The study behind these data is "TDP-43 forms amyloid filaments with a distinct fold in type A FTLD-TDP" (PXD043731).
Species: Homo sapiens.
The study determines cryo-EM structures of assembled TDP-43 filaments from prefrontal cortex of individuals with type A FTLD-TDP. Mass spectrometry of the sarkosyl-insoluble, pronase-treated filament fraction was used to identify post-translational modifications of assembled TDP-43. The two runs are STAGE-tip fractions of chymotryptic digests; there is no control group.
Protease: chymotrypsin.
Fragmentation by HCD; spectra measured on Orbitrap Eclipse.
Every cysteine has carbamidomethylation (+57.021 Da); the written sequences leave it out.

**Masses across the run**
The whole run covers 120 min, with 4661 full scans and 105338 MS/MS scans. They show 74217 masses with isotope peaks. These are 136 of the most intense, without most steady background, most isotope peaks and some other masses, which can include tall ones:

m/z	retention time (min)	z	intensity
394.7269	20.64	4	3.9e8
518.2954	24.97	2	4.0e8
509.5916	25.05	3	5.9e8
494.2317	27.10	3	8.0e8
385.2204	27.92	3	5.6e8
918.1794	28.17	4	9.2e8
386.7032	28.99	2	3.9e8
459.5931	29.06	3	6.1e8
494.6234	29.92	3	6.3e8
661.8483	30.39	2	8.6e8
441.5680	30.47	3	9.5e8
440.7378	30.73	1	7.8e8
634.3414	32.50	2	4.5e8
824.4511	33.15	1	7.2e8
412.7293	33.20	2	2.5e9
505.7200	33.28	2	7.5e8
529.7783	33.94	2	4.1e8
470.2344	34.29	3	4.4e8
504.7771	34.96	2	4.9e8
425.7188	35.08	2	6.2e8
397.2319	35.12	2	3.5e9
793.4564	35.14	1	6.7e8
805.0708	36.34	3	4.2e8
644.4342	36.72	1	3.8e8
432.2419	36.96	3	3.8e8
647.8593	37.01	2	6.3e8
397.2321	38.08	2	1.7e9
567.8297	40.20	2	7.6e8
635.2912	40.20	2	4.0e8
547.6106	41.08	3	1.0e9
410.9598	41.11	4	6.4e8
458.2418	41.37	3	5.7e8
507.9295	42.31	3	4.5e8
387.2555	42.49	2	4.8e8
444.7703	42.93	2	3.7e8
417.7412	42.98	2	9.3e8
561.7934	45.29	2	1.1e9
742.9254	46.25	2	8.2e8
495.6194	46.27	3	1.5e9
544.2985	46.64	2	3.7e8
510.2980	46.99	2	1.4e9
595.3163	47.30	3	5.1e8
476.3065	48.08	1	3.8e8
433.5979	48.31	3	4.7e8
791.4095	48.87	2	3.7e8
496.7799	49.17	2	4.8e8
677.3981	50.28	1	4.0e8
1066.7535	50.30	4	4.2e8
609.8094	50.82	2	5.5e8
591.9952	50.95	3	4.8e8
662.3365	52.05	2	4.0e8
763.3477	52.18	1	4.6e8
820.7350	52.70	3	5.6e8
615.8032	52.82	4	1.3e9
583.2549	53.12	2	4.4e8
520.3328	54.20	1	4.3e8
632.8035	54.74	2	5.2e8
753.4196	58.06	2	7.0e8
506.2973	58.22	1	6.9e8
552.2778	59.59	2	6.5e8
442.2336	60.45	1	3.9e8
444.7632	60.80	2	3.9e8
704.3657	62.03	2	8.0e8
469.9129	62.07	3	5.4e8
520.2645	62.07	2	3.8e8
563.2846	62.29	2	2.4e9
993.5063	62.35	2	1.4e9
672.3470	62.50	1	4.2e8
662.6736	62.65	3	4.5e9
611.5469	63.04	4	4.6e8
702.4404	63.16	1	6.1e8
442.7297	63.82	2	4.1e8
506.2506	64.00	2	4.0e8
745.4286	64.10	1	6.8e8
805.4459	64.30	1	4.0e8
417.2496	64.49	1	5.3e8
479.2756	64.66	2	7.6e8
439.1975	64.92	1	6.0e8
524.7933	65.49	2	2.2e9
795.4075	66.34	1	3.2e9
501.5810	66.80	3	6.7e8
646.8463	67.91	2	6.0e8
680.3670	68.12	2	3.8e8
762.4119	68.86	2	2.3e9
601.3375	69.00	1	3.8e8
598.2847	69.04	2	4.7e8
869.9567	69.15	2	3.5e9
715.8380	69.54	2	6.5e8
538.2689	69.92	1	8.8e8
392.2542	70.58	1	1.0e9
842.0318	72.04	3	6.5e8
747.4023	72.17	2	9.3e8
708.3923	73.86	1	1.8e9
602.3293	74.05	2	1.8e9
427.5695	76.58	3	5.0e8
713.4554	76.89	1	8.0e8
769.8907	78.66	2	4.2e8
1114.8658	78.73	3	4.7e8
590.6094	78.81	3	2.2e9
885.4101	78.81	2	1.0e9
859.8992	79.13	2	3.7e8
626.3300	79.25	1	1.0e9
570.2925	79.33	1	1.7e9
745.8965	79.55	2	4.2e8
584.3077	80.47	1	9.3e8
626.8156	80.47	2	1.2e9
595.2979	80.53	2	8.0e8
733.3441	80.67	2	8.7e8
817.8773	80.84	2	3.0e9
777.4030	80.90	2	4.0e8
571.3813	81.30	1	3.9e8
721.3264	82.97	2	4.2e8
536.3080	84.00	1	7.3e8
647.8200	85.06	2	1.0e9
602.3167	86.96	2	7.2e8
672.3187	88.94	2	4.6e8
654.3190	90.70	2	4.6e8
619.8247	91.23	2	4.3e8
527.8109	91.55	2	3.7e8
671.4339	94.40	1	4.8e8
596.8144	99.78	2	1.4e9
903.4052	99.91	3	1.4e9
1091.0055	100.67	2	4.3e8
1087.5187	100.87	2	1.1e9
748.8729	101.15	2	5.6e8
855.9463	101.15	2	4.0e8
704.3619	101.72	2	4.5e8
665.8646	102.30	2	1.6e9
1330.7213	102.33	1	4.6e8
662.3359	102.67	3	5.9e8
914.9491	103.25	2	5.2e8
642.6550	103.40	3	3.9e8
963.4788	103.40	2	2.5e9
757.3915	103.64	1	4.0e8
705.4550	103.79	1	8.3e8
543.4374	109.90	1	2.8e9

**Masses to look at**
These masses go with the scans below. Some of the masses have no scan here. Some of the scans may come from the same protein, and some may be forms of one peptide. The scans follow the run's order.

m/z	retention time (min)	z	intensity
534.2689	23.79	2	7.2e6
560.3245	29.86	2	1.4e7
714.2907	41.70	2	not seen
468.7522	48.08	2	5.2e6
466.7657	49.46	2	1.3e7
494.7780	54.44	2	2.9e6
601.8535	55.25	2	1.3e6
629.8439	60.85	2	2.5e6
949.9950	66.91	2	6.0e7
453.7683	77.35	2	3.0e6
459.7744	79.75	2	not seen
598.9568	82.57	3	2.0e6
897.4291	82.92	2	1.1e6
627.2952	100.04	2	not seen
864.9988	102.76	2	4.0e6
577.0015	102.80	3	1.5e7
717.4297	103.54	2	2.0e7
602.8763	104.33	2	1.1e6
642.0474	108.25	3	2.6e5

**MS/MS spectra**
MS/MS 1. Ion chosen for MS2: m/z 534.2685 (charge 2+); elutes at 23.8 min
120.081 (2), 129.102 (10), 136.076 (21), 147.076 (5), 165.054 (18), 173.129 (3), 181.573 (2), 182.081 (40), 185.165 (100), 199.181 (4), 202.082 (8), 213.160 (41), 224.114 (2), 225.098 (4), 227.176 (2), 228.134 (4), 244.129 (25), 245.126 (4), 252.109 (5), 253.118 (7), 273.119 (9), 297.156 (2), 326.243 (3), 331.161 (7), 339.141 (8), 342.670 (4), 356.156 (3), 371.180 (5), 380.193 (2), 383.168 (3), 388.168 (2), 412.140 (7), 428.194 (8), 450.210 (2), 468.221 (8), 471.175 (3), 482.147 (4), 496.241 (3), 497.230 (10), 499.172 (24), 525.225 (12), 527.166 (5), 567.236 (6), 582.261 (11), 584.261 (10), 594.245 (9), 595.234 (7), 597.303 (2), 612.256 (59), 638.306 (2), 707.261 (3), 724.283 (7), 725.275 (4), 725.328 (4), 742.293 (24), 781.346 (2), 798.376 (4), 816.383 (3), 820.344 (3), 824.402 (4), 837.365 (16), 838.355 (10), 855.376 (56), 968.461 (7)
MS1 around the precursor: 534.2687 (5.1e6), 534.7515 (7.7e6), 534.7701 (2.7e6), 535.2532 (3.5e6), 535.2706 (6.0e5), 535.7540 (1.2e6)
Fragment assignments: 147.076 -> y1+, 185.165 -> a2+, 199.181 -> internal-IL-CO, 213.160 -> b2+, 224.114 -> internal-NH-CO, 225.098 -> internal-HS, 227.176 -> internal-IL, 244.129 -> y2+, 252.109 -> internal-NH, 326.243 -> b3+, 331.161 -> y3+, 339.141 -> internal-NHS, 412.140 -> internal-CNH, 428.194 -> y7++, 450.210 -> y4-H2O+, 468.221 -> y4+, 499.172 -> internal-CNHS, 525.225 -> internal-LCNH, 582.261 -> y5+, 724.283 -> y6-H2O+, 742.293 -> y6+, 824.402 -> b7+, 837.365 -> y7-H2O+, 838.355 -> y7-NH3+, 855.376 -> y7+, 968.461 -> y8+
Proposed peptide: VILCNHSPQ
Match probability: 0.99
Alternative assignments: none in contention

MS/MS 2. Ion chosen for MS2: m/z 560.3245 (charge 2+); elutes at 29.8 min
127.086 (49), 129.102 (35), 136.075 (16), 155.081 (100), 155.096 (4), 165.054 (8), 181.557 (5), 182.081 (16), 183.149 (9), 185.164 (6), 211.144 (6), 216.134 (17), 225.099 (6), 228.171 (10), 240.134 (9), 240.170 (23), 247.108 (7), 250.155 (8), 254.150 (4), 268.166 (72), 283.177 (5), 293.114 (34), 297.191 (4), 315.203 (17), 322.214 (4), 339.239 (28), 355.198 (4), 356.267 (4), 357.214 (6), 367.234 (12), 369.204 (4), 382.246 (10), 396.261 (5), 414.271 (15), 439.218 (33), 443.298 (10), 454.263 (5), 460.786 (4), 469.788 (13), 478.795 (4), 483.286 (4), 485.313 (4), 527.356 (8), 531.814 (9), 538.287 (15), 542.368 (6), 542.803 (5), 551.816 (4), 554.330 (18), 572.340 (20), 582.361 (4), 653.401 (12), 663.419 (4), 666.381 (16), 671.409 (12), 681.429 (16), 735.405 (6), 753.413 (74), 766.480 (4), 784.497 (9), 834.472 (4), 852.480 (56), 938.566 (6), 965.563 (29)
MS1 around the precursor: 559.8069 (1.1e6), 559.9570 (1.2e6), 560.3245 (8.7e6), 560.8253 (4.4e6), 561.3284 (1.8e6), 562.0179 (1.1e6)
Fragment assignments: 127.086 -> a2+, 136.075 -> imm(Y), 155.081 -> b2+, 182.081 -> y1+, 183.149 -> internal-PL-CO, 211.144 -> internal-PL, 216.134 -> internal-SK, 228.171 -> internal-KV, 240.170 -> a3+, 250.155 -> b3-H2O+, 268.166 -> b3+, 293.114 -> y2-H2O+, 297.191 -> internal-VSK-H2O, 315.203 -> internal-VSK, 339.239 -> a4+, 356.267 -> internal-KVK, 357.214 -> internal-VKE, 367.234 -> b4+, 396.261 -> b8-H2O++, 414.271 -> internal-VSKV, 439.218 -> y3+, 443.298 -> internal-SKVK, 454.263 -> b5+, 460.786 -> b9-H2O++, 469.788 -> b9++, 483.286 -> y8++, 531.814 -> y9++, 538.287 -> y4+, 551.816 -> precursor-NH3++, 582.361 -> b6+, 663.419 -> b7-H2O+, 666.381 -> y5+, 681.429 -> b7+, 735.405 -> y6-H2O+, 753.413 -> y6+, 834.472 -> y7-H2O+, 852.480 -> y7+, 938.566 -> b9+, 965.563 -> y8+
Proposed peptide: GPLVSKVKEY
Match probability: 0.99
Alternative assignments: none in contention

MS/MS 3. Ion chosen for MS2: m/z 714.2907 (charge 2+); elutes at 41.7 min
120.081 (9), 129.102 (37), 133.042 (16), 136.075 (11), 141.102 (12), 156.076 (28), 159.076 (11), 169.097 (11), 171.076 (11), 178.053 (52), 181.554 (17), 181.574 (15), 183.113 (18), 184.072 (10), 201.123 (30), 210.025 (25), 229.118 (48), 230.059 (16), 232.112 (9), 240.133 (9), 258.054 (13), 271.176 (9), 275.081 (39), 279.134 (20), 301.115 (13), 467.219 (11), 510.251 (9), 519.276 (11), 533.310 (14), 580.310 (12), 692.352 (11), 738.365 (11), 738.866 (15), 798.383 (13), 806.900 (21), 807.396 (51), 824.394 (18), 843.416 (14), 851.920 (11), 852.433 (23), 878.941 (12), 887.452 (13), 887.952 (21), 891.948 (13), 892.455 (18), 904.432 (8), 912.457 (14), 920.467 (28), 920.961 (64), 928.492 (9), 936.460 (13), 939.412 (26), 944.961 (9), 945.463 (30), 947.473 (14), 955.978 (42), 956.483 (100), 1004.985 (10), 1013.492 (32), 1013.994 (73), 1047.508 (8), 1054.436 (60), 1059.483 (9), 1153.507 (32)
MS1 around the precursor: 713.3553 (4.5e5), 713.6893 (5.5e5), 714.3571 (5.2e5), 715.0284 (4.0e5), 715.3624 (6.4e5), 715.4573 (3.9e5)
Fragment assignments: 133.042 -> a1+, 136.075 -> imm(Y), 258.054 -> b2-NH3+, 275.081 -> b2+, 467.219 -> y3+, 580.310 -> y4+, 824.394 -> y6+, 939.412 -> y7+, 1054.436 -> y8+, 1153.507 -> y9+
Proposed peptide: CNVDDDELREY
Match probability: 0.99
Alternative assignments: none in contention

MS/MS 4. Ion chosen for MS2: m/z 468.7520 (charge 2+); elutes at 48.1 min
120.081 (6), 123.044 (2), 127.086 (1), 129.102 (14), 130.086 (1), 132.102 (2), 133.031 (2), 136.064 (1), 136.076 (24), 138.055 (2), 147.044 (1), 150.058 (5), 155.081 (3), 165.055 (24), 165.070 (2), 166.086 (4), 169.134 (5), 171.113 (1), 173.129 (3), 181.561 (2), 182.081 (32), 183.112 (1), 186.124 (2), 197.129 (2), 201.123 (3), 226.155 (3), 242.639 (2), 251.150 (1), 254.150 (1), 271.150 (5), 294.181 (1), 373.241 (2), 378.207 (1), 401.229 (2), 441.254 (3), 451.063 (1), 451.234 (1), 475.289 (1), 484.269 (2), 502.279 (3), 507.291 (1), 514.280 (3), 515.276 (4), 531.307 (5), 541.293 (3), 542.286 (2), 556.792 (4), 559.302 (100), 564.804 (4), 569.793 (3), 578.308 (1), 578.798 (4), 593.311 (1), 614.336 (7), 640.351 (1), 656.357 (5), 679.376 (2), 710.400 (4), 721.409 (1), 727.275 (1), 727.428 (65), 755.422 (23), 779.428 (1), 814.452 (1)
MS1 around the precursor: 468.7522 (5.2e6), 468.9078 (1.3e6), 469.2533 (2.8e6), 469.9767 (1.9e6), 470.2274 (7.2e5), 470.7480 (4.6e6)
Fragment assignments: 127.086 -> internal-GP-CO, 136.076 -> imm(Y), 155.081 -> internal-GP, 169.134 -> internal-PV-CO, 182.081 -> y1+, 197.129 -> internal-PV, 242.639 -> b4-H2O++, 254.150 -> internal-GPV, 271.150 -> b5-H2O++, 373.241 -> a3+, 378.207 -> y3+, 401.229 -> b3+, 484.269 -> b4-H2O+, 502.279 -> b4+, 531.307 -> a5+, 541.293 -> b5-H2O+, 559.302 -> b5+, 656.357 -> b6+, 727.428 -> a7+, 755.422 -> b7+
Proposed peptide: RMLTGPVY
Match probability: 0.90
Alternative assignments: none in contention

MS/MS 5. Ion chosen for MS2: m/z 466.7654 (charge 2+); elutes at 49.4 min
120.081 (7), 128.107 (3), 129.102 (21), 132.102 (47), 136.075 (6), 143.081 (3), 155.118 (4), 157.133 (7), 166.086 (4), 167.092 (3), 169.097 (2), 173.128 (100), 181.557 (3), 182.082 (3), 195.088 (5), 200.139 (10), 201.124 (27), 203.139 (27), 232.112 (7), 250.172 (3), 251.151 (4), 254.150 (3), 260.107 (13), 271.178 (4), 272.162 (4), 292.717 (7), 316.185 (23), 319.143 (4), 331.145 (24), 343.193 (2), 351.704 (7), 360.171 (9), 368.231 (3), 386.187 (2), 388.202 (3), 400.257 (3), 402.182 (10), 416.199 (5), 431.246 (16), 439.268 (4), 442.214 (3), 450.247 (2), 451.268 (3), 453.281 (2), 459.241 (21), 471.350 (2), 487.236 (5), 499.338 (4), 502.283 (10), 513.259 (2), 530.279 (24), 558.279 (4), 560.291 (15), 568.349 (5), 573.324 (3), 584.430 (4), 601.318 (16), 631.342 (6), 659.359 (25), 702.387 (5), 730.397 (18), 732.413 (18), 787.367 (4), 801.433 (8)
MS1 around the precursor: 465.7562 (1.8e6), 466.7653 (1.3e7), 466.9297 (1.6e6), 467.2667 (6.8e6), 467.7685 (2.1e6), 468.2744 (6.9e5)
Fragment assignments: 132.102 -> y1+, 143.081 -> internal-AA, 173.128 -> a2+, 200.139 -> internal-AK, 201.124 -> b2+, 203.139 -> y2+, 232.112 -> internal-CV-CO, 254.150 -> b3-H2O+, 260.107 -> internal-CV, 272.162 -> b3+, 331.145 -> internal-CVA, 360.171 -> internal-AKC, 388.202 -> internal-KCV, 400.257 -> b4+, 402.182 -> internal-CVAA, 459.241 -> internal-AKCV, 560.291 -> b5+, 659.359 -> b6+, 730.397 -> b7+, 732.413 -> y7+, 801.433 -> b8+
Proposed peptide: SIAKCVAAL
Match probability: 0.98
Alternative assignments: none in contention

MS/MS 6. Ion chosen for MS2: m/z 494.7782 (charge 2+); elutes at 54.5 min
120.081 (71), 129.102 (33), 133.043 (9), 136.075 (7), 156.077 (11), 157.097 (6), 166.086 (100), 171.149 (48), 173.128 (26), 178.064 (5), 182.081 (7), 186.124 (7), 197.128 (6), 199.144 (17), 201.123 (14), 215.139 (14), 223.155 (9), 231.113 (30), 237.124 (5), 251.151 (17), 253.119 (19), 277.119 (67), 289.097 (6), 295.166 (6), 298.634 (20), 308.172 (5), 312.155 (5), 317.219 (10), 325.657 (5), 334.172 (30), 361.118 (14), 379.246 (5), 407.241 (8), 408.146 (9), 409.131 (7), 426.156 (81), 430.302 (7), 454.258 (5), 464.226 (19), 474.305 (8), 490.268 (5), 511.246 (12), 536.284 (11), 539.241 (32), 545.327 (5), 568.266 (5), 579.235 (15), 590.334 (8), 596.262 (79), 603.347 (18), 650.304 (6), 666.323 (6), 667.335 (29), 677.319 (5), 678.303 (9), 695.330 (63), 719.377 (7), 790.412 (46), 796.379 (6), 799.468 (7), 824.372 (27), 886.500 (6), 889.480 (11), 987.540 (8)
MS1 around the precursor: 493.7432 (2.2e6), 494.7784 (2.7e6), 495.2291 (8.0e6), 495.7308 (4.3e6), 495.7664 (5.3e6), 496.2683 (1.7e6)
Fragment assignments: 133.043 -> imm(C(cam)), 171.149 -> a2+, 199.144 -> b2+, 317.219 -> y3+, 430.302 -> y4+, 590.334 -> y5+, 719.377 -> y6+, 790.412 -> y7+, 889.480 -> y8+
Proposed peptide: VVAECLGKL
Match probability: 0.90
Alternative assignments: none in contention

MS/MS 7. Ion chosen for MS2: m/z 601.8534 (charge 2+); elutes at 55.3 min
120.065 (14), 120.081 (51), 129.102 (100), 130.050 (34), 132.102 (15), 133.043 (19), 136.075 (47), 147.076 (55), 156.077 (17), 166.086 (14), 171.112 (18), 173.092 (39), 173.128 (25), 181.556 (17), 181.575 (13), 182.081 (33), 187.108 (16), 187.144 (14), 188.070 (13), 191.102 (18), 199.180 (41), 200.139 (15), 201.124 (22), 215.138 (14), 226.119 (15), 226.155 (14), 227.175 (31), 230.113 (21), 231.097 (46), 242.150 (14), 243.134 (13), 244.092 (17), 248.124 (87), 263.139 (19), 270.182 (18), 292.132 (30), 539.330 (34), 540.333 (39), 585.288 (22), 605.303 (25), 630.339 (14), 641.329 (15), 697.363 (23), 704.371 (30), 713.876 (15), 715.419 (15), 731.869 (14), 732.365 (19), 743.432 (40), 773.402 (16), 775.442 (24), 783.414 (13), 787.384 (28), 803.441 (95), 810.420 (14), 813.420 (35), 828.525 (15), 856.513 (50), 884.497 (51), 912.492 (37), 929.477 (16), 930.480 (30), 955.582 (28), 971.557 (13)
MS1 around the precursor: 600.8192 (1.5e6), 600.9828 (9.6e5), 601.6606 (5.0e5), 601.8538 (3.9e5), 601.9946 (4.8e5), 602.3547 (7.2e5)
Fragment assignments: 130.050 -> y1-NH3+, 147.076 -> y1+, 230.113 -> y2-H2O+, 231.097 -> y2-NH3+, 248.124 -> y2+, 630.339 -> b6+, 743.432 -> b7+, 856.513 -> b8+, 955.582 -> b9+
Proposed peptide: KITSEALLVTQ
Match probability: 0.99
Alternative assignments: none in contention

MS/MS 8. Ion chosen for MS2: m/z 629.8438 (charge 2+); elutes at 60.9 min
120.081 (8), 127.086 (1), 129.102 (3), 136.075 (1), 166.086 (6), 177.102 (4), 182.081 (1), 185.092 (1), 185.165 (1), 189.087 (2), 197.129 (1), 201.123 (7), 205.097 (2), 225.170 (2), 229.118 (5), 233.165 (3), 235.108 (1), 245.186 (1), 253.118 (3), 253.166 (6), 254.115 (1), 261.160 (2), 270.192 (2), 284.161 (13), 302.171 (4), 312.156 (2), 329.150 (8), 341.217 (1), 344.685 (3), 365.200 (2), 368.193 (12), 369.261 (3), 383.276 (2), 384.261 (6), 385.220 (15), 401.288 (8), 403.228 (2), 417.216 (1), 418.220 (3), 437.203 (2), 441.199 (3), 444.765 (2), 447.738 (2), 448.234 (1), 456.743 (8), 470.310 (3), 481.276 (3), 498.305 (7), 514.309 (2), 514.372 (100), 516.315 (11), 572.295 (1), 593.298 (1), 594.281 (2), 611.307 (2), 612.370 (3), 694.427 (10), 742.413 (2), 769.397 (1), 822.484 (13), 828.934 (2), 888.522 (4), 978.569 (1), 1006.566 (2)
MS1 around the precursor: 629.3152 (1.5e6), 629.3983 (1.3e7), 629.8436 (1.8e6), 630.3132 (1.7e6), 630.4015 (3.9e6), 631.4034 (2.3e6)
Fragment assignments: 120.081 -> imm(F), 166.086 -> y1+, 185.165 -> a2+, 235.108 -> y2-H2O+, 253.118 -> y2+, 369.261 -> b3+, 403.228 -> b7-NH3++, 437.203 -> y4+, 694.427 -> b6+, 822.484 -> b7+, 978.569 -> a9+, 1006.566 -> b9+
Proposed peptide: VIRPLDQPSSF
Match probability: 0.99
Alternative assignments: none in contention

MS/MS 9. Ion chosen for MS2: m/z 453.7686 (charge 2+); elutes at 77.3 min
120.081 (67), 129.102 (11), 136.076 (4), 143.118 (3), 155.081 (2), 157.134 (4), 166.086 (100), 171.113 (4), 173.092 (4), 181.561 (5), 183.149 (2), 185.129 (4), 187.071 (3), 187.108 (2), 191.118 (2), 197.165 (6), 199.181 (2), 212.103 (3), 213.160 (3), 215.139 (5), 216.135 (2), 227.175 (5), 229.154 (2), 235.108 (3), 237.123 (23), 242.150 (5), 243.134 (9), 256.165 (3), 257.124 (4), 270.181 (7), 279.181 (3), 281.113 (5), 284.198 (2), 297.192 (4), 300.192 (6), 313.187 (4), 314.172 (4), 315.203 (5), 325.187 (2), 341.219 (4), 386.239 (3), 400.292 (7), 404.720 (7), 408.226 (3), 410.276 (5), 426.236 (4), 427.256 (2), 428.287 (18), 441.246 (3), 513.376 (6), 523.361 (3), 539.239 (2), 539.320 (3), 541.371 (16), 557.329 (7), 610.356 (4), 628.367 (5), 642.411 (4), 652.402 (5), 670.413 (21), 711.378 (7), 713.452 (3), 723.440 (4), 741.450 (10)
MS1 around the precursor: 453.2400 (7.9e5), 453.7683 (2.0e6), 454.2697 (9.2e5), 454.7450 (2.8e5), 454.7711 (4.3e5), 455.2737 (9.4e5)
Fragment assignments: 120.081 -> imm(F), 166.086 -> y1+, 187.108 -> internal-SV, 199.181 -> internal-IL-CO, 213.160 -> internal-VI, 215.139 -> internal-LE-CO, 216.135 -> b2+, 227.175 -> internal-IL, 237.123 -> y2+, 243.134 -> internal-LE, 297.192 -> b3-H2O+, 300.192 -> internal-SVI, 314.172 -> internal-LEA, 315.203 -> b3+, 400.292 -> a4+, 410.276 -> b4-H2O+, 427.256 -> internal-ILEA, 428.287 -> b4+, 513.376 -> a5+, 523.361 -> b5-H2O+, 541.371 -> b5+, 652.402 -> b6-H2O+, 670.413 -> b6+, 713.452 -> a7+, 723.440 -> b7-H2O+, 741.450 -> b7+
Proposed peptide: KSVILEAF
Match probability: 0.95
Alternative assignments: none in contention

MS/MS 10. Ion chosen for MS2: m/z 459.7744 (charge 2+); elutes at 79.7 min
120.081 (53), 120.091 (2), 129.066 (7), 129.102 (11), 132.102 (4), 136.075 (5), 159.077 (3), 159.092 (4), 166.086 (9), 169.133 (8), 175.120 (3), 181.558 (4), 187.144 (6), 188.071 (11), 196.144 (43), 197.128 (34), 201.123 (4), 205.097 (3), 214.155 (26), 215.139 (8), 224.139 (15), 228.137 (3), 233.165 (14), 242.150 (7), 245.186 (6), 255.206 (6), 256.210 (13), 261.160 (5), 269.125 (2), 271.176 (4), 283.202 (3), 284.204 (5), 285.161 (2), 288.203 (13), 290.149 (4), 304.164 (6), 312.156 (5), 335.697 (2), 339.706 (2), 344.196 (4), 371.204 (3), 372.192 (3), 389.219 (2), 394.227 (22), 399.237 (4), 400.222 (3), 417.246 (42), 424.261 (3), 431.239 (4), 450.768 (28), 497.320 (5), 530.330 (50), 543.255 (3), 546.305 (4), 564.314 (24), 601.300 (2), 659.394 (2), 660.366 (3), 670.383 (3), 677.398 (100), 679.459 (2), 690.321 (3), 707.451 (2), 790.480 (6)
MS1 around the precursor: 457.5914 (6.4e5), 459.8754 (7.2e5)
Fragment assignments: 120.081 -> imm(F), 132.102 -> y1+, 214.155 -> a2+, 224.139 -> b2-H2O+, 233.165 -> internal-IF-CO, 242.150 -> b2+, 261.160 -> internal-IF, 271.176 -> y2-NH3+, 288.203 -> y2+, 371.204 -> b3-H2O+, 372.192 -> b3-NH3+, 389.219 -> b3+, 394.227 -> b6++, 399.237 -> y3-H2O+, 400.222 -> y3-NH3+, 417.246 -> y3+, 450.768 -> precursor-H2O++, 530.330 -> y4+, 546.305 -> internal-FLER, 660.366 -> y5-NH3+, 677.398 -> y5+, 790.480 -> y6+
Proposed peptide: QIFLERL
Match probability: 0.99
Alternative assignments: none in contention

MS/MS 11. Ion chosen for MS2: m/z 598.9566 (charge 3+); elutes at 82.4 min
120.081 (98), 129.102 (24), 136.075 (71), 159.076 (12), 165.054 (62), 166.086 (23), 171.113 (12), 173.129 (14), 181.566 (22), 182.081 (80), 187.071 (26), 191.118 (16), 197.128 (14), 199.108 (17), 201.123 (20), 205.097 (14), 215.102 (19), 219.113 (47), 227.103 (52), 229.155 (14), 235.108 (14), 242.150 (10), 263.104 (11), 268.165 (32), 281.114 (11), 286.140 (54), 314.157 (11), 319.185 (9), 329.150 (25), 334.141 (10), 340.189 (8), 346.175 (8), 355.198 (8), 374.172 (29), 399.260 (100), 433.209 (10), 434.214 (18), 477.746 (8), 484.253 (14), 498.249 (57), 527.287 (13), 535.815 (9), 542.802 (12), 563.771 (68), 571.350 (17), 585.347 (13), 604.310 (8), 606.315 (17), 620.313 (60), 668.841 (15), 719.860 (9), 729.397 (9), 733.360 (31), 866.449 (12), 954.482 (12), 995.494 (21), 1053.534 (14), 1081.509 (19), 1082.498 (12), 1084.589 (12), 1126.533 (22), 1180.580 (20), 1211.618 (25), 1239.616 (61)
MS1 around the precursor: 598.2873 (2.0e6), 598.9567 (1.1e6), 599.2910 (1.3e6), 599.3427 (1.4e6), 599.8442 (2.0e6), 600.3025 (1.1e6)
Fragment assignments: 120.081 -> imm(F), 136.075 -> imm(Y), 159.076 -> a2+, 171.113 -> internal-AV, 182.081 -> y1+, 187.071 -> b2+, 199.108 -> internal-PE-CO, 227.103 -> internal-PE, 286.140 -> b3+, 329.150 -> y2+, 340.189 -> internal-LPE, 374.172 -> internal-EML, 498.249 -> b9++, 563.771 -> b10++, 620.313 -> b11++, 668.841 -> b12++, 729.397 -> b7+, 733.360 -> b13++, 866.449 -> b8+, 995.494 -> b9+, 1126.533 -> b10+, 1211.618 -> a11+, 1239.616 -> b11+
Proposed peptide: DAVVSTRHEMLPEFY with an M+1 precursor
Match probability: 0.99
Alternative assignments: none in contention

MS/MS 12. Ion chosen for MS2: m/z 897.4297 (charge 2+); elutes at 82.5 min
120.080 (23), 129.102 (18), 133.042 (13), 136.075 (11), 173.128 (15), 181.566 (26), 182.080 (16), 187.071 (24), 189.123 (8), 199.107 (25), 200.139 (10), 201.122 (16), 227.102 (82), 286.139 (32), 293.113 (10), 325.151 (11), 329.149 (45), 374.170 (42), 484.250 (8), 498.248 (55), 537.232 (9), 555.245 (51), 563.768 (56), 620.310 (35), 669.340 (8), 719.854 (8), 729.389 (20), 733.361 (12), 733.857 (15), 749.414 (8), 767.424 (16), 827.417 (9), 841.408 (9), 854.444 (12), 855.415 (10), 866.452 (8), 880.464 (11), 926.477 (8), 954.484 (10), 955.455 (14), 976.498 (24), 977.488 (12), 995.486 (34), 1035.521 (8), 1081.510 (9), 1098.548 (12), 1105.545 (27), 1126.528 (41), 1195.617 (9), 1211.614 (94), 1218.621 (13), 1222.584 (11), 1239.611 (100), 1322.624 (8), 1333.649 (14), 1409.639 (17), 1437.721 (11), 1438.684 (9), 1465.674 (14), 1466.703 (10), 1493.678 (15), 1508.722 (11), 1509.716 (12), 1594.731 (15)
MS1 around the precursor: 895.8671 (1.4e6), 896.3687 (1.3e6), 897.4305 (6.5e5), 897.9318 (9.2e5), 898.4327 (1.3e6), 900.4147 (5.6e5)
Fragment assignments: 120.080 -> imm(F), 136.075 -> imm(Y), 182.080 -> y1+, 187.071 -> b2+, 199.107 -> internal-PE-CO, 227.102 -> internal-PE, 286.139 -> b3+, 329.149 -> y2+, 374.170 -> internal-EML, 498.248 -> b9++, 537.232 -> y4-H2O+, 555.245 -> y4+, 563.768 -> b10++, 620.310 -> b11++, 729.389 -> b7+, 733.361 -> b13++, 733.857 -> b13++ isotope, 866.452 -> b8+, 977.488 -> b9-H2O+, 995.486 -> b9+, 1126.528 -> b10+, 1211.614 -> a11+, 1222.584 -> b11-NH3+, 1239.611 -> b11+, 1322.624 -> y10+, 1409.639 -> y11+, 1508.722 -> y12+, 1509.716 -> y12+ isotope
Proposed peptide: DAVVSTRHEMLPEFY
Match probability: 0.99
Alternative assignments: none in contention

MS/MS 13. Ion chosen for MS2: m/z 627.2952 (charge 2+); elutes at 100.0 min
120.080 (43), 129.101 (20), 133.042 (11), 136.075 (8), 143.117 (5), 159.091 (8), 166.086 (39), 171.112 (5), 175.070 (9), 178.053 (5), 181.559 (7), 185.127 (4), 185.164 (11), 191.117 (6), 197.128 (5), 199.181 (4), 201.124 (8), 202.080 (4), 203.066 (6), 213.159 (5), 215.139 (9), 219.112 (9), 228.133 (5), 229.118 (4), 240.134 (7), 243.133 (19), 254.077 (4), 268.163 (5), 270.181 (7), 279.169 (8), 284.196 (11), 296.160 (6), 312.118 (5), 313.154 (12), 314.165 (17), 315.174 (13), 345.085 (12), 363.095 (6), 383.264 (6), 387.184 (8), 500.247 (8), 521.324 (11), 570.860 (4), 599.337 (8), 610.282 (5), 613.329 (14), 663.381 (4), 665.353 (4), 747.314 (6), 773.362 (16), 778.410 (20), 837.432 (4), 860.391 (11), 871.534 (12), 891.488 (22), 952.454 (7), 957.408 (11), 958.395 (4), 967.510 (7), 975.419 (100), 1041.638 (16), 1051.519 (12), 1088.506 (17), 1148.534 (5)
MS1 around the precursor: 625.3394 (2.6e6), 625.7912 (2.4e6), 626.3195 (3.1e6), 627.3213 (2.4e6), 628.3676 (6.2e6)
Fragment assignments: 120.080 -> imm(F), 133.042 -> imm(C(cam)), 166.086 -> y1+, 175.070 -> a2+, 201.124 -> internal-LD-CO, 203.066 -> b2+, 229.118 -> internal-LD, 279.169 -> y2+, 345.085 -> b3-H2O+, 363.095 -> b3+, 500.247 -> internal-DRLD, 663.381 -> y5+, 747.314 -> b6+, 778.410 -> y6+, 860.391 -> b7+, 891.488 -> y7+, 957.408 -> b8-H2O+, 958.395 -> b8-NH3+, 975.419 -> b8+, 1051.519 -> y8+, 1088.506 -> b9+
Proposed peptide: DSCLDRLDIF
Match probability: 0.99
Alternative assignments: none in contention

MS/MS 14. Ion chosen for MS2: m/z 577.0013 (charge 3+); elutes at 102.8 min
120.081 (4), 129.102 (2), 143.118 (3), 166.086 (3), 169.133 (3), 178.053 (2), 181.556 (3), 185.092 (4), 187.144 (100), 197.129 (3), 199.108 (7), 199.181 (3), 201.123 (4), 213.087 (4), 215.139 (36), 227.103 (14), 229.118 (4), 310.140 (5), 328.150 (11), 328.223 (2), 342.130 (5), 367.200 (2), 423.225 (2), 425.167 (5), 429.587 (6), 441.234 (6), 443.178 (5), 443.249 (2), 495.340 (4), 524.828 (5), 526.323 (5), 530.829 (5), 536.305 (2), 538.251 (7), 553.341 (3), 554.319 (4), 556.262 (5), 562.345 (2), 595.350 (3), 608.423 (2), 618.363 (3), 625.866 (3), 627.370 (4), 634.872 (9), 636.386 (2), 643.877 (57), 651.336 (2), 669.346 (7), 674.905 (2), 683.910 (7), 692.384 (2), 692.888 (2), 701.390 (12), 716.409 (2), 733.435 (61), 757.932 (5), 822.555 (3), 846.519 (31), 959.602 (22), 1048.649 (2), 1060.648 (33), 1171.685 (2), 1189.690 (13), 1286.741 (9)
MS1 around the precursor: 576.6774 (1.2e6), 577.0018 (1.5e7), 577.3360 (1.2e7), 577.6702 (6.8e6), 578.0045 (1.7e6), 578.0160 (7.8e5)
Fragment assignments: 185.092 -> internal-DP-CO, 187.144 -> a2+, 197.129 -> b2-H2O+, 199.108 -> internal-PE-CO, 201.123 -> internal-ID-CO, 213.087 -> internal-DP, 215.139 -> b2+, 227.103 -> internal-PE, 229.118 -> internal-ID, 310.140 -> internal-PET-H2O, 328.150 -> internal-PET, 328.223 -> b3+, 342.130 -> internal-DPE, 367.200 -> y3+, 441.234 -> internal-PETL, 443.178 -> internal-DPET, 443.249 -> b4+, 495.340 -> internal-PRLK, 530.829 -> y9++, 554.319 -> internal-PETLL, 595.350 -> y10++, 634.872 -> y11-H2O++, 636.386 -> y5+, 643.877 -> y11++, 651.336 -> b6-H2O+, 669.346 -> b6+, 692.384 -> y12-H2O++, 692.888 -> y12-H2O++ isotope, 701.390 -> y12++, 716.409 -> y6-NH3+, 733.435 -> y6+, 757.932 -> y13++, 846.519 -> y7+, 959.602 -> y8+, 1060.648 -> y9+, 1171.685 -> y10-H2O+, 1189.690 -> y10+, 1286.741 -> y11+
Proposed peptide: TLIDPETLLPRLKGY
Match probability: 0.99
Alternative assignments: none in contention

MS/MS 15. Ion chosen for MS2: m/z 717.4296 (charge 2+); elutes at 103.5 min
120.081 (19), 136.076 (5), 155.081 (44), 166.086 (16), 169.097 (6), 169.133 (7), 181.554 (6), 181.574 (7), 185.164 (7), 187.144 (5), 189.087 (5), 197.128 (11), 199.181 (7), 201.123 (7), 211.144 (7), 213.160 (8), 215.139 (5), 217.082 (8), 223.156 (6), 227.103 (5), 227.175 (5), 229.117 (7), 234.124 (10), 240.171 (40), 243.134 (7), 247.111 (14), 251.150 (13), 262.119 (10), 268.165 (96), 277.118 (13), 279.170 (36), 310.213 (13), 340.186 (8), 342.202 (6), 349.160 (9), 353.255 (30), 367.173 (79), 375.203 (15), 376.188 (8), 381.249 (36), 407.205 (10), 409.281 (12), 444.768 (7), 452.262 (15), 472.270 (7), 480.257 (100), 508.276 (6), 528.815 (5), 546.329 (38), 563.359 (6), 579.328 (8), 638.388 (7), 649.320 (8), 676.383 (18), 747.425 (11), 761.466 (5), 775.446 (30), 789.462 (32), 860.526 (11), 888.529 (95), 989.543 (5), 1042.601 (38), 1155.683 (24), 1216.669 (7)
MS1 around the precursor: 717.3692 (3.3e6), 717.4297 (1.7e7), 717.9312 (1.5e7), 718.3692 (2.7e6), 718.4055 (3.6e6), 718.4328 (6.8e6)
Fragment assignments: 120.081 -> imm(F), 155.081 -> internal-PG, 166.086 -> y1+, 169.133 -> internal-PV-CO, 185.164 -> internal-VL-CO, 197.128 -> internal-PV, 199.181 -> internal-II-CO, 211.144 -> internal-IP, 213.160 -> internal-VL, 223.156 -> internal-HI-CO, 227.175 -> internal-II, 251.150 -> internal-HI, 268.165 -> internal-PGI, 279.170 -> y2+, 310.213 -> internal-IPV, 349.160 -> b3-H2O+, 367.173 -> b3+, 381.249 -> internal-PGII, 409.281 -> internal-PVLV, 444.768 -> b8++, 452.262 -> a4+, 480.257 -> b4+, 546.329 -> y5+, 563.359 -> internal-PVLVPG, 676.383 -> b6+, 761.466 -> a7+, 789.462 -> b7+, 888.529 -> b8+, 1042.601 -> b10+, 1155.683 -> b11+
Proposed peptide: TQHIPVLVPGIIF
Match probability: 0.99
Alternative assignments: none in contention

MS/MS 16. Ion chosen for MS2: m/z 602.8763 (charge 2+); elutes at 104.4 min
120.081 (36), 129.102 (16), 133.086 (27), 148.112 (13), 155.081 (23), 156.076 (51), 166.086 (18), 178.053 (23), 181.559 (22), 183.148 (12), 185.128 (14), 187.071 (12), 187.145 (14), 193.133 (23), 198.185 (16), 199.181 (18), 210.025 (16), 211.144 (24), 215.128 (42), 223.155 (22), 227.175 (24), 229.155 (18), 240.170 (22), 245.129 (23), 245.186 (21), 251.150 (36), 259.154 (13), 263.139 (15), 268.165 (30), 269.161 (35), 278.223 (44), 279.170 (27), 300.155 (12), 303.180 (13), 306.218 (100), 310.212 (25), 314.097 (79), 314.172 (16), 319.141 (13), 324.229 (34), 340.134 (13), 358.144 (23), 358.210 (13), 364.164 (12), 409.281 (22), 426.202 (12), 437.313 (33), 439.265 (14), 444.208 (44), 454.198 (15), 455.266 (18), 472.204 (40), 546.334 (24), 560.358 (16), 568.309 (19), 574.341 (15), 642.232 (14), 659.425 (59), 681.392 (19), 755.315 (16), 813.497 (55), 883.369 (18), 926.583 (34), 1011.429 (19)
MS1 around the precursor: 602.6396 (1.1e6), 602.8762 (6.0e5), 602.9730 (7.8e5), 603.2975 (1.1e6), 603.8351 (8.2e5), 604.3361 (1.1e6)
Against scan 15, the neutral mass is about 229.11 Da lighter. Shared peaks include that scan's y1+, y2+ and y5+. Shifted by that mass: scan 15's b4+ to 251.150 (b2+ here), b7+ to 560.358 (b5+ here), b8+ to 659.425 (b6+ here), b10+ to 813.497 (b8+ here), b11+ to 926.583 (b9+ here).
Fragment assignments: 120.081 -> imm(F), 166.086 -> y1+, 223.155 -> a2+, 251.150 -> b2+, 268.165 -> internal-PGI, 279.170 -> y2+, 310.212 -> internal-IPV, 409.281 -> internal-PVLV, 546.334 -> y5+, 560.358 -> b5+, 659.425 -> b6+, 813.497 -> b8+, 926.583 -> b9+
Proposed peptide: HIPVLVPGIIF
Match probability: 0.99
Alternative assignments: none in contention

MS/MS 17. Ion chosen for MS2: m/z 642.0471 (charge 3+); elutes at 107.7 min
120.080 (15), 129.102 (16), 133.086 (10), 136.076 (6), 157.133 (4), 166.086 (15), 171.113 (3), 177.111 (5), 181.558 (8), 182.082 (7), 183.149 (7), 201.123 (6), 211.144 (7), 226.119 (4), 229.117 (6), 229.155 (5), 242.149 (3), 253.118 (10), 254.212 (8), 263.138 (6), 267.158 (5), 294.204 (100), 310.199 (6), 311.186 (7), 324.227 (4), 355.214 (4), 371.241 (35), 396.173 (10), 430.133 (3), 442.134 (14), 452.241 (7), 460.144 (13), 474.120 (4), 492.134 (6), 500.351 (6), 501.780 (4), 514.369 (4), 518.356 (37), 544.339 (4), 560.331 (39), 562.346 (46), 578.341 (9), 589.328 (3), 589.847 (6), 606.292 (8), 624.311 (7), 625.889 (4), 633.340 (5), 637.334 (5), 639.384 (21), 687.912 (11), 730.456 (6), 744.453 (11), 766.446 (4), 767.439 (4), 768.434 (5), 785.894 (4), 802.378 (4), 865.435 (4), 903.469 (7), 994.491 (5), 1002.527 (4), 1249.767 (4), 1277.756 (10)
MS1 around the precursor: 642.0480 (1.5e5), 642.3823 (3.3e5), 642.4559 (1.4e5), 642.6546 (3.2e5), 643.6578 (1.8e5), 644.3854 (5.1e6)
Fragment assignments: 120.080 -> imm(F), 166.086 -> y1+, 253.118 -> y2+, 589.847 -> b11++, 639.384 -> b12++, 687.912 -> b13++, 744.453 -> b14++, 1249.767 -> a12+, 1277.756 -> b12+
Proposed peptide: KIDLRPVLGEGVPILASF
Match probability: 0.90
Alternative assignments: none in contention

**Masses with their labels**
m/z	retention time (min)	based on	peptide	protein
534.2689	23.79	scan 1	VILCNHSPQ	CAND1
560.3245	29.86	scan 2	GPLVSKVKEY	CAND1
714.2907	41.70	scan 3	CNVDDDELREY	CAND1
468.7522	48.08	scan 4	RMLTGPVY	CAND1
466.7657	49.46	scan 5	SIAKCVAAL	CAND1
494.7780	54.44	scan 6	VVAECLGKL	CAND1 (or a close relative)
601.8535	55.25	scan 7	KITSEALLVTQ	CAND1
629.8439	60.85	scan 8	VIRPLDQPSSF	CAND1
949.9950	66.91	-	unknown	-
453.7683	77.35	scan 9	KSVILEAF	CAND1
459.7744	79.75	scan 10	QIFLERL	CAND1
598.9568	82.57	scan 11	DAVVSTRHEMLPEFY with an M+1 precursor	CAND1
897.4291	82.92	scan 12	DAVVSTRHEMLPEFY	CAND1
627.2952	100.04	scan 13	DSCLDRLDIF	CAND1
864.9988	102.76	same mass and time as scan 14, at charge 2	TLIDPETLLPRLKGY	CAND1
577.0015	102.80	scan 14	TLIDPETLLPRLKGY	CAND1
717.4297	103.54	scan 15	TQHIPVLVPGIIF	CAND1
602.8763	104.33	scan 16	HIPVLVPGIIF	CAND1
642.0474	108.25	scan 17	KIDLRPVLGEGVPILASF	CAND1

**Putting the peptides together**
- Scans 1, 2, 3, 4, 5, 6, 7, 8, 9, 10, 11, 12, 13, 14, 15, 16 and 17: 16 peptides of Cullin-associated NEDD8-dissociated protein 1 (CAND1, Q86VP6). These scans cover residues 73-82, 264-274, 358-372, 470-482, 503-511, 534-544, 549-559, 613-619, 641-658, 777-784, 798-806, 858-865, 950-973 and 1094-1103 of its 1230 residues. 1 of the peptides could also come from a close relative.